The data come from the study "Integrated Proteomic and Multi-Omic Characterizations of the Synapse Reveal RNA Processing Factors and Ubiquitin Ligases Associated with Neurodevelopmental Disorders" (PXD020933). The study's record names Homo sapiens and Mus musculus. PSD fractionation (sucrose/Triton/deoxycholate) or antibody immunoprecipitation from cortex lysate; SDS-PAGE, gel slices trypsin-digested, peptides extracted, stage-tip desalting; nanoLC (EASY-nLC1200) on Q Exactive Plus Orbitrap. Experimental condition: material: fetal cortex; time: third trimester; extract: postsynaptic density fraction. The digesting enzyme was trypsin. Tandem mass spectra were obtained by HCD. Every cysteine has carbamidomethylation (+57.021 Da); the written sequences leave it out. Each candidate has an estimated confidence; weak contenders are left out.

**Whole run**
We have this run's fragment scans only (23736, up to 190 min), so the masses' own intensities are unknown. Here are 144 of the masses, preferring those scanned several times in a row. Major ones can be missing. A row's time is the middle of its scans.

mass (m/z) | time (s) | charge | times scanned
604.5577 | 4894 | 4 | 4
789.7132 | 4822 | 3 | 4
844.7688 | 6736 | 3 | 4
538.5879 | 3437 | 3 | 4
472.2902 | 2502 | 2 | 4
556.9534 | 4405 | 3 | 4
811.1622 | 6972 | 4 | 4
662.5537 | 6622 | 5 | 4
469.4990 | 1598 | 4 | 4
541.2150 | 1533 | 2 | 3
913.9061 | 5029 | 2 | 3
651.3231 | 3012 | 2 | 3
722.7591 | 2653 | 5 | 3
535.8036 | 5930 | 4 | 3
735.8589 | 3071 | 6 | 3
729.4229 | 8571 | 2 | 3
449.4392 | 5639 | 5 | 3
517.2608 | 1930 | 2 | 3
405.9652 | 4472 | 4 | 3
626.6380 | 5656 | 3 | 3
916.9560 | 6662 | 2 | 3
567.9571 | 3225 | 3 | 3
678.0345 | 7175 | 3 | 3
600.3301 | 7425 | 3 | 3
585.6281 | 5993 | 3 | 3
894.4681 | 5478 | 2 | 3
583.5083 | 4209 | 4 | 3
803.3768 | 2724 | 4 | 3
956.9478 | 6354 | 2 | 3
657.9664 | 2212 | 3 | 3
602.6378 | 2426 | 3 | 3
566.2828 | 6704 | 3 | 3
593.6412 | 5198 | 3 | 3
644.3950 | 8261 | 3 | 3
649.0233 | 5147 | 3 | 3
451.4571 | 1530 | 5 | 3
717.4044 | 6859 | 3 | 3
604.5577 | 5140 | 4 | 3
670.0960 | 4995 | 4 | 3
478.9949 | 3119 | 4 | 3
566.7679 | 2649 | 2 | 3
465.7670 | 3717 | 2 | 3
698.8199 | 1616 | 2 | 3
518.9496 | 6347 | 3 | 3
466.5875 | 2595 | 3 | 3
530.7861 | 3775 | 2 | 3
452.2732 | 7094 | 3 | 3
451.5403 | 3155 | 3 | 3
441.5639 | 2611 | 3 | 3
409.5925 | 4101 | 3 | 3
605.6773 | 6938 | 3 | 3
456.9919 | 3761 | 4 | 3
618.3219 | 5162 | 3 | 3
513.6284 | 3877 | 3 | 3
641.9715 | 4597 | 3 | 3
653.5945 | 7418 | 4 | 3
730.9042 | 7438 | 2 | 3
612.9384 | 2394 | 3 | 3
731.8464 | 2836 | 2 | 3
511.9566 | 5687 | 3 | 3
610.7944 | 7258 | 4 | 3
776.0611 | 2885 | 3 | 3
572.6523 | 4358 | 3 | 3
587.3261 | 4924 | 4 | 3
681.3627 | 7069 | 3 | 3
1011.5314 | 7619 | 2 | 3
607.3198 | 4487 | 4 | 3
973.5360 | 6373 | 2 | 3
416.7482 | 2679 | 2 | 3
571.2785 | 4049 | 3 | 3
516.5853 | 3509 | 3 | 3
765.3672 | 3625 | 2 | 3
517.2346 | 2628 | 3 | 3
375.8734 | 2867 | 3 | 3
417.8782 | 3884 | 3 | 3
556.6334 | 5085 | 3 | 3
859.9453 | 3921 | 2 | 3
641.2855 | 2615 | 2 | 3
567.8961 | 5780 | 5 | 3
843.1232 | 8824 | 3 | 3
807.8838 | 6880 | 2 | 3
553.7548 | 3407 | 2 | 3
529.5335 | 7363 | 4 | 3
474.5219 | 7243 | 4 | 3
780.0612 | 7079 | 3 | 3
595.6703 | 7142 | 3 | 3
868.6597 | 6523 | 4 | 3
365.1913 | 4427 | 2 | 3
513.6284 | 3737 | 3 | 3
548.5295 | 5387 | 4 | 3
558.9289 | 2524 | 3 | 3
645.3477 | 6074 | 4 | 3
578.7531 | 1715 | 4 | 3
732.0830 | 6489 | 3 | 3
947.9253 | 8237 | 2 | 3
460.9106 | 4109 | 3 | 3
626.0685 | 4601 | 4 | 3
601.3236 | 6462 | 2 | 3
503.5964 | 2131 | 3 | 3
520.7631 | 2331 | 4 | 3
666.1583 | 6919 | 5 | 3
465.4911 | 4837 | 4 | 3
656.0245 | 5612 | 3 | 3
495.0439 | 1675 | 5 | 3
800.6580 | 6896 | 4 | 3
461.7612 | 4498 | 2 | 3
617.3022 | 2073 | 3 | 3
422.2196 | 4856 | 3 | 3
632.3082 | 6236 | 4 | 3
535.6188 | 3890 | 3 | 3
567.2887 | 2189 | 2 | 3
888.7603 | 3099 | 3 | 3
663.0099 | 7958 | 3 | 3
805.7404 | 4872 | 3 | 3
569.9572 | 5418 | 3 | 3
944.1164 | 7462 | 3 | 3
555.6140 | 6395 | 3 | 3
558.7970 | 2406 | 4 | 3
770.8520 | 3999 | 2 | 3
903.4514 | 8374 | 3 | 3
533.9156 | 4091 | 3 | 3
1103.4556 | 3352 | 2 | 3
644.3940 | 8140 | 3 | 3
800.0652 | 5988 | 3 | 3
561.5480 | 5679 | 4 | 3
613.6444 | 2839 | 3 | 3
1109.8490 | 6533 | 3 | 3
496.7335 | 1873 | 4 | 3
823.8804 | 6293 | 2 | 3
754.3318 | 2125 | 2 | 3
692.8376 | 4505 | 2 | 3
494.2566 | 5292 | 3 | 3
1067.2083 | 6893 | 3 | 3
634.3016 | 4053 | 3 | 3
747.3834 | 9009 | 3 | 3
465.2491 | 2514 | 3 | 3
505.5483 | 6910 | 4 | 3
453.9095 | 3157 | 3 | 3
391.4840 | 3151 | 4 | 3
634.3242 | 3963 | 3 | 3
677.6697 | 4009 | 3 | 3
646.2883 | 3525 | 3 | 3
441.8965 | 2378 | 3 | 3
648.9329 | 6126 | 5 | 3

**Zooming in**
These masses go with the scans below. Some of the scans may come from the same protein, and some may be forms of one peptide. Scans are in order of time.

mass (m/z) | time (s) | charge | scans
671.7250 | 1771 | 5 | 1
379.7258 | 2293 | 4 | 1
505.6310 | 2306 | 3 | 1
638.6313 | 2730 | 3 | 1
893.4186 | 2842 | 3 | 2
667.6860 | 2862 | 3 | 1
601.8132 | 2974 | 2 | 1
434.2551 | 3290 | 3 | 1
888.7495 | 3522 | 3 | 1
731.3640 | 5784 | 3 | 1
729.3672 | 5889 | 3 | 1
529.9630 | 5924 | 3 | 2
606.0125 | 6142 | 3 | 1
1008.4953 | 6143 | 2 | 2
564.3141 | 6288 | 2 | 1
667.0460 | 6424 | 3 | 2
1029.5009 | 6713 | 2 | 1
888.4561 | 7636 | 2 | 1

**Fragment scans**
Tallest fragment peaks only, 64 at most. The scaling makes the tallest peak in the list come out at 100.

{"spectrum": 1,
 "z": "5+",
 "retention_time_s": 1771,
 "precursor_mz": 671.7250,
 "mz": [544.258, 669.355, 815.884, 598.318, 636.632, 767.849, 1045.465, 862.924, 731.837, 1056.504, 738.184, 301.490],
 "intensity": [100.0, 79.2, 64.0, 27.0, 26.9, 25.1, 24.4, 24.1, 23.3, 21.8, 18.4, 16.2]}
Proposed peptide: KTEAPAAPAAQETKSDGAPASDSKPGS(+27.99)SEAAPSSK [0.10] or KTEAPAAPAAQETKSDGAPASDSKPGSS(+27.99)EAAPSSK [0.10] or KTEAPAAPAAQETKSDGAPASDSKPGSSEAAPS(+27.99)SK [0.10] or KTEAPAAPAAQETKSDGAPASDSKPGSSEAAPSS(+27.99)K [0.10]
Protein: Brain acid soluble protein 1 (BASP1, P80723), if the peptide is right
Matched peaks (best match):
544.258 y17(3+)
598.318 b6
669.355 b7
731.837 y15(2+)
815.884 y17(2+)
862.924 b18(2+)
1045.465 y11

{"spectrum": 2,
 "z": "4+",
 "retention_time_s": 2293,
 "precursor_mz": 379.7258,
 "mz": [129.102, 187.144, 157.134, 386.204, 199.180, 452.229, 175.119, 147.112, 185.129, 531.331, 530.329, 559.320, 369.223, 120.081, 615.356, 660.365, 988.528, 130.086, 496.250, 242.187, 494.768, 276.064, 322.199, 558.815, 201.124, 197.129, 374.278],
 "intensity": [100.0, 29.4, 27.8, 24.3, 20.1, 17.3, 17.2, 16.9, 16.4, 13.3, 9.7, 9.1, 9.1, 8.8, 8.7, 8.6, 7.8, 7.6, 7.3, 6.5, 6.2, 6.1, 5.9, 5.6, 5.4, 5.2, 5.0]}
Proposed peptide: LATLKIENEEVKK selected as M+1 [0.99]
Protein: SLIT-ROBO Rho GTPase-activating protein 1 (SRGAP1, Q7Z6B7)
Matched peaks:
129.102 y1-18
130.086 y1-17
147.112 y1
157.134 a2
185.129 b2
374.278 y3
494.768 y8(2+)
558.815 y9(2+)
559.320 y9(2+) M+1
615.356 y10(2+)
988.528 y8

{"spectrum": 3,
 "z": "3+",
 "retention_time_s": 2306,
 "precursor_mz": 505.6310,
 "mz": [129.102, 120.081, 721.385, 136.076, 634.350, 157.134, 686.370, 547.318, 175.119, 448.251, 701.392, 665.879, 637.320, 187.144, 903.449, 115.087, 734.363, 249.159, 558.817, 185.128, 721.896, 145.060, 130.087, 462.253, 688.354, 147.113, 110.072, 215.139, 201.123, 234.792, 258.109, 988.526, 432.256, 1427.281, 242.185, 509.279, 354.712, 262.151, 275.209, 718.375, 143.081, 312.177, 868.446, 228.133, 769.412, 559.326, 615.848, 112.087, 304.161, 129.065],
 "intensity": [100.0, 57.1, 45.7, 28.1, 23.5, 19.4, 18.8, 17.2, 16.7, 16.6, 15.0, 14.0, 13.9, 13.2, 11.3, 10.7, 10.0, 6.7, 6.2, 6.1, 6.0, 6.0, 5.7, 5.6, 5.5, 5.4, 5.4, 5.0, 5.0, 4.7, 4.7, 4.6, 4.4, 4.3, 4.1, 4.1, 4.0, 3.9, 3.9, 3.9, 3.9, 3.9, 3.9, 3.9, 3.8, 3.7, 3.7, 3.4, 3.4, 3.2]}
Proposed peptide: LATLKIENEEVKK [0.90]
Protein: SLIT-ROBO Rho GTPase-activating protein 1 (SRGAP1, Q7Z6B7)
Matched peaks:
129.102 y1-18
130.087 y1-17
147.113 y1
157.134 a2
185.128 b2
275.209 y2
558.817 y9(2+)
665.879 y11(2+)
701.392 y12(2+)
988.526 y8

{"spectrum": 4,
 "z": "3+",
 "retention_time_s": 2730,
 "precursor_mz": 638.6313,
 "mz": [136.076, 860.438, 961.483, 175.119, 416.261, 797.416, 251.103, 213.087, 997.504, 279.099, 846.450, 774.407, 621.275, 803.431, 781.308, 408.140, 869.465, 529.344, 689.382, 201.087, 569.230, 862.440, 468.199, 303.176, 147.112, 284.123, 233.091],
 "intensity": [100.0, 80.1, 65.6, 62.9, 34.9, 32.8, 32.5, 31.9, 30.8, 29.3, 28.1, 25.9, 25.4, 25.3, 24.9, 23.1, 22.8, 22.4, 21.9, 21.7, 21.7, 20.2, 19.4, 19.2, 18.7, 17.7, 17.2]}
Proposed peptide: GSHTDAPDTATGNCLLQR [0.99]
Protein: Rabankyrin-5 (ANKFY1, Q9P2R3)
Matched peaks:
175.119 y1
213.087 internal-PD
284.123 internal-DAP
303.176 y2
416.261 y3
468.199 b10-18(2+)
529.344 y4
569.230 b6
689.382 y5
781.308 b8
860.438 y7
961.483 y8

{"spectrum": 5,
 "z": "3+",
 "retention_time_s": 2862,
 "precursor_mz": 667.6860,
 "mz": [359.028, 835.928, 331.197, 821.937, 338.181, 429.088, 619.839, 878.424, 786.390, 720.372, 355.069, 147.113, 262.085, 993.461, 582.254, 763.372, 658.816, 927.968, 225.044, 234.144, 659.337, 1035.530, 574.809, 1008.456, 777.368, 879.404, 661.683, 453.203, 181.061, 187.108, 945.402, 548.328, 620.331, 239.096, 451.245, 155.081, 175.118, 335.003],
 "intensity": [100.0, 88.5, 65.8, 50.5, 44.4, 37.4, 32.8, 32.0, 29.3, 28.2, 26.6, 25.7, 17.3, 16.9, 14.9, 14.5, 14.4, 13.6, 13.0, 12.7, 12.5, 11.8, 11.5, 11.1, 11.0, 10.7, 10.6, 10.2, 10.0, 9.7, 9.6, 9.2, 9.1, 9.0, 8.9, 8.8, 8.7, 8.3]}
Proposed peptide: RPGPPEEPPRELESVPSK [0.90]
Protein: Microtubule cross-linking factor 3 (MTCL3, Q5TF21)
Matched peaks:
147.113 y1
234.144 y2
331.197 y3
619.839 y11(2+)
661.683 prec-18(3+)
763.372 b7
786.390 b14(2+)
835.928 b15(2+)
927.968 b17(2+)

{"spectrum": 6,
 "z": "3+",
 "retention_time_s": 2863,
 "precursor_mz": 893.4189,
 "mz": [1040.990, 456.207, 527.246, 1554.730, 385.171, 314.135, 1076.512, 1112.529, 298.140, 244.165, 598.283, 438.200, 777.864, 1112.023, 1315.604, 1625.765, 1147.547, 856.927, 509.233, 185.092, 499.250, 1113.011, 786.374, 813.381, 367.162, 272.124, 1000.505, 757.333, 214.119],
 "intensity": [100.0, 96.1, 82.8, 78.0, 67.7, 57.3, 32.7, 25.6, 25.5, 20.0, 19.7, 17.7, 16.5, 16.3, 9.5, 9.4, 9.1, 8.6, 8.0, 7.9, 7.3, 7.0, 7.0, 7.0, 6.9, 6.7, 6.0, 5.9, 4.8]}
Proposed peptide: (+42.01)-AAEAAAAPAESAAPAAGEEPSKEEGEPK [0.40]
Protein: Brain acid soluble protein 1 (BASP1, P80723), if the peptide is right
Matched peaks:
185.092 b2
214.119 internal-AAA
244.165 y2
272.124 internal-AEA
298.140 internal-PAE
314.135 b3
367.162 b4-18
385.171 b4
438.200 b5-18
456.207 b5
499.250 a6
509.233 b6-18
527.246 b6
598.283 b7
777.864 y15(2+)
813.381 y16(2+)
1000.505 y9
1040.990 y21(2+)
1076.512 y22(2+)
1112.023 y23(2+)
1112.529 y23(2+) M+1
1147.547 y24(2+)
1315.604 y12
1554.730 y15
1625.765 y16

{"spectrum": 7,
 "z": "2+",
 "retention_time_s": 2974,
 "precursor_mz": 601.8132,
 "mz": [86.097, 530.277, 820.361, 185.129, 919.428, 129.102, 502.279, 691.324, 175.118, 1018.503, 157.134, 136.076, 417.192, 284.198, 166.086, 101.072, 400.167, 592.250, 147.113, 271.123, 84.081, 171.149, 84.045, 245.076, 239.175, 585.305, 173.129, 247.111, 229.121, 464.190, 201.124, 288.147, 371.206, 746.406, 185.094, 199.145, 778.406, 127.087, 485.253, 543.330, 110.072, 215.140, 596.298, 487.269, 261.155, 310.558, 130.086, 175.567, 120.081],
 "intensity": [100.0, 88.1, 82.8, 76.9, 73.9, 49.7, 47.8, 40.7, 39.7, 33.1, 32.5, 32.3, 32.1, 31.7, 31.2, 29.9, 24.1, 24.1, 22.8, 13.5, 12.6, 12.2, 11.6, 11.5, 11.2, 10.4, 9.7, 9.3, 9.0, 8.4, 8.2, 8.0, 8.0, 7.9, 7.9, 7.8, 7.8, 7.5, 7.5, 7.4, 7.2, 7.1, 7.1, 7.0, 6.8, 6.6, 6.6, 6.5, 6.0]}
Proposed peptide: LAVVEVQCER [0.99]
Protein: Probable E3 ubiquitin-protein ligase HECTD4 (HECTD4, Q9Y4D8)
Matched peaks:
84.045 Imm-E-18
86.097 Imm-L/I
101.072 Imm-Q
157.134 a2
171.149 internal-VV-28
175.118 y1
185.129 b2
199.145 internal-VV
201.124 internal-VE-28
229.121 internal-VE
284.198 b3
464.190 y3
592.250 y4
691.324 y5
820.361 y6
919.428 y7
1018.503 y8

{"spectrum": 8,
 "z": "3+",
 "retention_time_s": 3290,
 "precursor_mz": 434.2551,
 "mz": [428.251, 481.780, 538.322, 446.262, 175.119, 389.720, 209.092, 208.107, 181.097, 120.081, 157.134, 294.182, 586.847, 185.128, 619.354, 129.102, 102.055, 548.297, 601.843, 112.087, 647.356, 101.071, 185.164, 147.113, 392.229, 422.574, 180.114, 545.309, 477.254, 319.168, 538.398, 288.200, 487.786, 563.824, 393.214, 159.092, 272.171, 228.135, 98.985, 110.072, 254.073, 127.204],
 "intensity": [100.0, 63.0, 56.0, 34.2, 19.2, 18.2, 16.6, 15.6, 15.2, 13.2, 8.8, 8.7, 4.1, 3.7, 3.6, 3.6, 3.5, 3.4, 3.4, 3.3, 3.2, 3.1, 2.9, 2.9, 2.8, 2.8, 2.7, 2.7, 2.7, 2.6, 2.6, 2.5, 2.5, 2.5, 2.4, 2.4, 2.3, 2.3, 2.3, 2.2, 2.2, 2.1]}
Proposed peptide: QPLALNVAYRR [0.99]
Protein: Interleukin enhancer-binding factor 2 (ILF2, Q12905)
Matched peaks:
101.071 a1
112.087 Imm-R-17
157.134 internal-LA-28
175.119 y1
185.128 internal-LA
208.107 b2-18
209.092 b2-17
228.135 internal-LN
389.720 y6(2+)
392.229 b4-18
393.214 b4-17
428.251 prec-18(3+)
446.262 y7(2+)
477.254 y3-17
481.780 y8(2+)
538.322 y9(2+)
548.297 y4-17
563.824 b10(2+)
586.847 y10(2+)
619.354 b6-18
647.356 y5-17

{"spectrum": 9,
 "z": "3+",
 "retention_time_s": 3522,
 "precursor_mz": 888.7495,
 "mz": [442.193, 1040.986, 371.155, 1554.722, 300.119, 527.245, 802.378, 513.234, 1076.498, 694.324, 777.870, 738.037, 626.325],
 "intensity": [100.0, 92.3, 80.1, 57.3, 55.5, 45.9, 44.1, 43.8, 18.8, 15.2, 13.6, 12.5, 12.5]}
Proposed peptide: (+27.99)-AAEAAAAPAESAAPAAGEEPSKEEGEPK [0.40]
Protein: Brain acid soluble protein 1 (BASP1, P80723), if the peptide is right
Matched peaks:
300.119 b3
371.155 b4
442.193 b5
513.234 b6
527.245 internal-PAESAA
777.870 y15(2+)
1040.986 y21(2+)
1076.498 y22(2+)
1554.722 y15

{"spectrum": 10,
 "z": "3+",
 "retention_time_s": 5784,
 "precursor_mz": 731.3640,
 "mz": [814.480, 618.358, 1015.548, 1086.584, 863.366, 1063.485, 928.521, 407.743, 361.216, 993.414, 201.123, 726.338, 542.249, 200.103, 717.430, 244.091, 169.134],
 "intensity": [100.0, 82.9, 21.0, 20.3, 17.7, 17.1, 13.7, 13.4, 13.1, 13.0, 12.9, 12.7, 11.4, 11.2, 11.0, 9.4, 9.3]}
Proposed peptide: AQDAGVYQCLASNPVGTVVSR [0.99]
Protein: Contactin-2 (CNTN2, Q02246)
Matched peaks:
200.103 b2
201.123 internal-TV
244.091 internal-QD
361.216 y3
407.743 y8(2+)
542.249 b6
618.358 y6
717.430 y7
814.480 y8
928.521 y9
993.414 b9
1015.548 y10
1086.584 y11

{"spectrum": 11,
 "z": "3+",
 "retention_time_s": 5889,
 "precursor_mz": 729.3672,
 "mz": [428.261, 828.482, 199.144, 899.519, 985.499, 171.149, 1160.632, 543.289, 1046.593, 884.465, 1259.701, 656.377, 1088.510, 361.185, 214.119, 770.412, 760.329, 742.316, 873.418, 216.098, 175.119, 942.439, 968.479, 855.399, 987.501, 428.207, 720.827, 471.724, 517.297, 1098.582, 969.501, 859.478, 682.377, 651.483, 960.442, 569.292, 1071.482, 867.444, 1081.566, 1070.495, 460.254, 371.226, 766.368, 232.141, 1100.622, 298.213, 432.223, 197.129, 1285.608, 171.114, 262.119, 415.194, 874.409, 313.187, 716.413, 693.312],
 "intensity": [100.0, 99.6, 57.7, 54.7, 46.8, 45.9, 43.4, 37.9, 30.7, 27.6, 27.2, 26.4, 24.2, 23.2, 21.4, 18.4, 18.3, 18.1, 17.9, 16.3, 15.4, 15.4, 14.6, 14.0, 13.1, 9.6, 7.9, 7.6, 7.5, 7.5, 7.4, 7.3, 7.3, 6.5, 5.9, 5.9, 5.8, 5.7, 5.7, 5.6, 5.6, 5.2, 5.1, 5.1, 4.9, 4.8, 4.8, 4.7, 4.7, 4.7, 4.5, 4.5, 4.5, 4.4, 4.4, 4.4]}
Proposed peptide: (+42.01)-KACADATLSQITNNIDPVGR [0.85]
Protein: Guanine nucleotide-binding protein G(I)/G(S)/G(T) subunit beta-1 (GNB1, P62873)
Matched peaks:
171.114 b1
175.119 y1
197.129 internal-PV
216.098 internal-SQ
232.141 y2
428.207 b8-18(2+)
428.261 y4
471.724 b9-18(2+)
543.289 y5
656.377 y6
742.316 b7-18
760.329 b7
770.412 y7
855.399 b8-18
867.444 y8-17
873.418 b8
884.465 y8
942.439 b9-18
960.442 b9
968.479 y9-17
985.499 y9
1070.495 b10-18
1071.482 b10-17
1081.566 y10-17
1088.510 b10
1098.582 y10
1285.608 b12-17

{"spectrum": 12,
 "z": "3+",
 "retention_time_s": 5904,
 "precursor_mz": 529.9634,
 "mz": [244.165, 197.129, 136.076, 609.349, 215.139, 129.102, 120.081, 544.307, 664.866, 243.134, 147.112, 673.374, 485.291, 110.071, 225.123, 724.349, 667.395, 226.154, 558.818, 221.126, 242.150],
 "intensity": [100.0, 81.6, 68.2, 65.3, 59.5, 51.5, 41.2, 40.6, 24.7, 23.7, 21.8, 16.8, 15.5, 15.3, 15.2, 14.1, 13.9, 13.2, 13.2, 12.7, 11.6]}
Proposed peptide: ELQTFIDRLEVPK [0.99]
Protein: Microtubule cross-linking factor 3 (MTCL3, Q5TF21)
Matched peaks:
120.081 Imm-F
129.102 y1-18
147.112 y1
197.129 internal-VP
215.139 a2
225.123 b2-18
226.154 y2-18
242.150 internal-LQ
243.134 b2
244.165 y2
485.291 y8(2+)
558.818 y9(2+)
609.349 y10(2+)
664.866 y11-17(2+)
673.374 y11(2+)

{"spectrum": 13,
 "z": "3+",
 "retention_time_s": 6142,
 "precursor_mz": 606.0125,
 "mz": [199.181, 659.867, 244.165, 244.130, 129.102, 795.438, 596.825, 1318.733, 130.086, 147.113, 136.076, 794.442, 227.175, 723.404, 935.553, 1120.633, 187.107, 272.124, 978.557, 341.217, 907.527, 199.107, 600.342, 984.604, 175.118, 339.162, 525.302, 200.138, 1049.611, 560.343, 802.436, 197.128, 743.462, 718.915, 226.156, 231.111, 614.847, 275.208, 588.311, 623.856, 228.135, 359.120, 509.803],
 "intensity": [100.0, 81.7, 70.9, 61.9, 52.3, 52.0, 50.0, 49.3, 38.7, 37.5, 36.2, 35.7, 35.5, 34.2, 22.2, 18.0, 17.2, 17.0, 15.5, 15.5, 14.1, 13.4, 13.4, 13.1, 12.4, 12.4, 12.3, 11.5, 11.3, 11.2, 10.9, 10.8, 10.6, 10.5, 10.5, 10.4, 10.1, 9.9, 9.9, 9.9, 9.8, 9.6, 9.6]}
Proposed peptide: ILRSSAPPSLAGPAVSHR [0.90]
Protein: Helicase SRCAP (SRCAP, Q6ZRS2)
Matched peaks:
175.118 y1
199.181 a2
227.175 b2
600.342 prec-17(3+)
659.867 b14(2+)
723.404 y7
794.442 y8
795.438 y16(2+)
907.527 y9
1318.733 b14

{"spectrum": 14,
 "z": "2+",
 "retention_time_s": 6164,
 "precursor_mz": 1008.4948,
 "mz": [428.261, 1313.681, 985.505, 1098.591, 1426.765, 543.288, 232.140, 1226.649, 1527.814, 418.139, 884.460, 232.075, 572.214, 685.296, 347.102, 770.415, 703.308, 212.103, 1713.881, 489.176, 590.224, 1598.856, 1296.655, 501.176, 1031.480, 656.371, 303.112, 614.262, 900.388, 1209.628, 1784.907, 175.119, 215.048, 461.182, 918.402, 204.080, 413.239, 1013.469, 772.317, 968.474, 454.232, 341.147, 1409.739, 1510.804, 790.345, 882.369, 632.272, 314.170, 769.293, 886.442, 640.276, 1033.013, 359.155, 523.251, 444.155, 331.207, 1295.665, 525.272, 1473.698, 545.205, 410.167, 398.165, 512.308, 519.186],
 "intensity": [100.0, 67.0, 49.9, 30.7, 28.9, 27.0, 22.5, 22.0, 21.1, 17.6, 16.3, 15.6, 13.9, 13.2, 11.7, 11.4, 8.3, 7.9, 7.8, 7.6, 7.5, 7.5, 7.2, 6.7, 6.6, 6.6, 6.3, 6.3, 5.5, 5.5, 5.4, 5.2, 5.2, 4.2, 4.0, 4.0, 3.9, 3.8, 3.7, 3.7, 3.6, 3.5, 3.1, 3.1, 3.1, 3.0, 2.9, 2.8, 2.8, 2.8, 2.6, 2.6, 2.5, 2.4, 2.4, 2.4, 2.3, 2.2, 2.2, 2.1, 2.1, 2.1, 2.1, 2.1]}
Compared with scan 11, this peptide measures about 170.10 Da lighter. The peaks in common include scan 11's y2, y4, y5, y6, y7, y8, y9 and y10. Shifted by that mass: that scan's b7 to 590.224 (b6 here), b8 to 703.308 (b7 here), b9 to 790.345 (b8 here), b10 to 918.402 (b9 here).
Proposed peptide: ACADATLSQITNNIDPVGR [0.99]
Protein: Guanine nucleotide-binding protein G(I)/G(S)/G(T) subunit beta-1 (GNB1, P62873)
Matched peaks:
175.119 y1
204.080 a2
232.075 b2
232.140 y2
303.112 b3
331.207 y3
347.102 internal-CAD
359.155 internal-ADAT
418.139 b4
428.261 y4
461.182 a5
489.176 b5
525.272 y5-18
543.288 y5
572.214 b6-18
590.224 b6
656.371 y6
685.296 b7-18
703.308 b7
770.415 y7
790.345 b8
884.460 y8
900.388 b9-18
918.402 b9
968.474 y9-17
985.505 y9
1013.469 b10-18
1031.480 b10
1098.591 y10
1209.628 y11-17
1226.649 y11
1295.665 y12-18
1296.655 y12-17
1313.681 y12
1409.739 y13-17
1426.765 y13
1473.698 b14
1527.814 y14
1598.856 y15
1713.881 y16
1784.907 y17

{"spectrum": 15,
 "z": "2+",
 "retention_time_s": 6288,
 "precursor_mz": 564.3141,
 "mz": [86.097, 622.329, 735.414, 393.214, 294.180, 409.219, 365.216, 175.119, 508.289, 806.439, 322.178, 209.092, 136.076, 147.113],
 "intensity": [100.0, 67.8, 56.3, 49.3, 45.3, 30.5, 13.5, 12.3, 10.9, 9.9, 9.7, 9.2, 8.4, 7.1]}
Proposed peptide: (-17.03)-QPLALNVAYR [0.99]
Protein: Interleukin enhancer-binding factor 2 (ILF2, Q12905)
Matched peaks:
86.097 Imm-L/I
136.076 Imm-Y
175.119 y1
209.092 b2
294.180 a3
322.178 b3
365.216 a4
393.214 b4
409.219 y3
508.289 y4
622.329 y5
735.414 y6

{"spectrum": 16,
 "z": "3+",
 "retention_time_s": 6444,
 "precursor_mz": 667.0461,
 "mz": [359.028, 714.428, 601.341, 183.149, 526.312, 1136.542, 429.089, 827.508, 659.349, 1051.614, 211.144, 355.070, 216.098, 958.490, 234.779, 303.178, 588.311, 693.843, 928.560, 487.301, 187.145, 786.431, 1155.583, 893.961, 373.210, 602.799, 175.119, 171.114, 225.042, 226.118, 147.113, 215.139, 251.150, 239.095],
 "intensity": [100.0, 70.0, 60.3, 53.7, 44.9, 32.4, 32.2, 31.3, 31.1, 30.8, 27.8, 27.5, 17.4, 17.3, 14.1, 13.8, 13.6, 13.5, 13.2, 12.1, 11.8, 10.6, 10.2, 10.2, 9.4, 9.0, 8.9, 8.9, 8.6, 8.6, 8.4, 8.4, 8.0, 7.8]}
Proposed peptide: TNVKETIGDLTILNAQLR [0.99]
Protein: Contactin-2 (CNTN2, Q02246)
Matched peaks:
175.119 y1
216.098 b2
487.301 y4
601.341 y5
714.428 y6
786.431 b7
827.508 y7
928.560 y8
958.490 b9
1155.583 b11-17

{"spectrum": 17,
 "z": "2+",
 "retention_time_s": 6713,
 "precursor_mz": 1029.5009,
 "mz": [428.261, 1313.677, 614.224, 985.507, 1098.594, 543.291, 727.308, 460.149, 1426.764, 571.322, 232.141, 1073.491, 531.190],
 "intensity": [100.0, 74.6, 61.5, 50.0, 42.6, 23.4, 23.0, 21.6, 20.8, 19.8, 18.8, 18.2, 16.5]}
Compared with scan 14, the neutral mass is about 42.01 Da heavier. The peaks in common include scan 14's y2, y4, y5, y9, y10, y12 and y13. Moved by the same mass: scan 14's b4 to 460.149, b5 to 531.190, b10 to 1073.491.
Proposed peptide: (+42.01)-ACADATLSQITNNIDPVGR [0.85]
Protein: Guanine nucleotide-binding protein G(I)/G(S)/G(T) subunit beta-1 (GNB1, P62873)
Matched peaks:
232.141 y2
428.261 y4
460.149 b4
531.190 b5
543.291 y5
614.224 b6-18
727.308 b7-18
985.507 y9
1073.491 b10
1098.594 y10
1313.677 y12
1426.764 y13

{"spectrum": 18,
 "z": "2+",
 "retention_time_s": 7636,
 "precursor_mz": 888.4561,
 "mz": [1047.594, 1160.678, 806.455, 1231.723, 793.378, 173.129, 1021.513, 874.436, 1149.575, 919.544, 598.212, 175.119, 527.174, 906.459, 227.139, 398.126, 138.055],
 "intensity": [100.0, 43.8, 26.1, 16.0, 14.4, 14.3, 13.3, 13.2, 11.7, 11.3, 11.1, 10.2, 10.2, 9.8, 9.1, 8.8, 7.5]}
Proposed peptide: none found

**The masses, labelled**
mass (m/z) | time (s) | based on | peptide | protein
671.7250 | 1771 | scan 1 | KTEAPAAPAAQETKSDGAPASDSKPGS(+27.99)SEAAPSSK (only a guess) | BASP1, if the peptide is right
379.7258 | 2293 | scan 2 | LATLKIENEEVKK selected as M+1 | SRGAP1
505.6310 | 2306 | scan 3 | LATLKIENEEVKK | SRGAP1
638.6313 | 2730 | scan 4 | GSHTDAPDTATGNCLLQR | ANKFY1
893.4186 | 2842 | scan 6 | (+42.01)-AAEAAAAPAESAAPAAGEEPSKEEGEPK (only a guess) | BASP1, if the peptide is right
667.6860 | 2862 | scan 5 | RPGPPEEPPRELESVPSK | MTCL3
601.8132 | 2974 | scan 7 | LAVVEVQCER | HECTD4
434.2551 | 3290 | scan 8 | QPLALNVAYRR | ILF2
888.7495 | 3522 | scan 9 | (+27.99)-AAEAAAAPAESAAPAAGEEPSKEEGEPK (only a guess) | BASP1, if the peptide is right
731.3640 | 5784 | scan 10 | AQDAGVYQCLASNPVGTVVSR | CNTN2
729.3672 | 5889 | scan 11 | (+42.01)-KACADATLSQITNNIDPVGR | GNB1
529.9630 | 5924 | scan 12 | ELQTFIDRLEVPK | MTCL3
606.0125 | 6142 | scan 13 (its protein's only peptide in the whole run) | ILRSSAPPSLAGPAVSHR | SRCAP (rests on one peptide)
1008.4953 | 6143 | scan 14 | ACADATLSQITNNIDPVGR | GNB1
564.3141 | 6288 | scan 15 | (-17.03)-QPLALNVAYR | ILF2
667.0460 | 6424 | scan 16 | TNVKETIGDLTILNAQLR | CNTN2
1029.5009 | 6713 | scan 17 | (+42.01)-ACADATLSQITNNIDPVGR | GNB1
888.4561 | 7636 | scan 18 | not assigned | -

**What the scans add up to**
- Scans 5 and 12: 2 peptides of Microtubule cross-linking factor 3 (MTCL3, Q5TF21). These scans cover residues 139-156 and 884-896 of its 947 residues.
- Scans 8 and 15: 2 peptides of Interleukin enhancer-binding factor 2 (ILF2, Q12905). These scans cover residues 260-270 of its 390 residues.
- Scans 10 and 16: 2 peptides of Contactin-2 (CNTN2, Q02246). These scans cover residues 103-123 and 563-580 of its 1040 residues.
- Scans 11, 14 and 17: 2 peptides of Guanine nucleotide-binding protein G(I)/G(S)/G(T) subunit beta-1 (GNB1, P62873). These scans cover residues 23-42 of its 340 residues.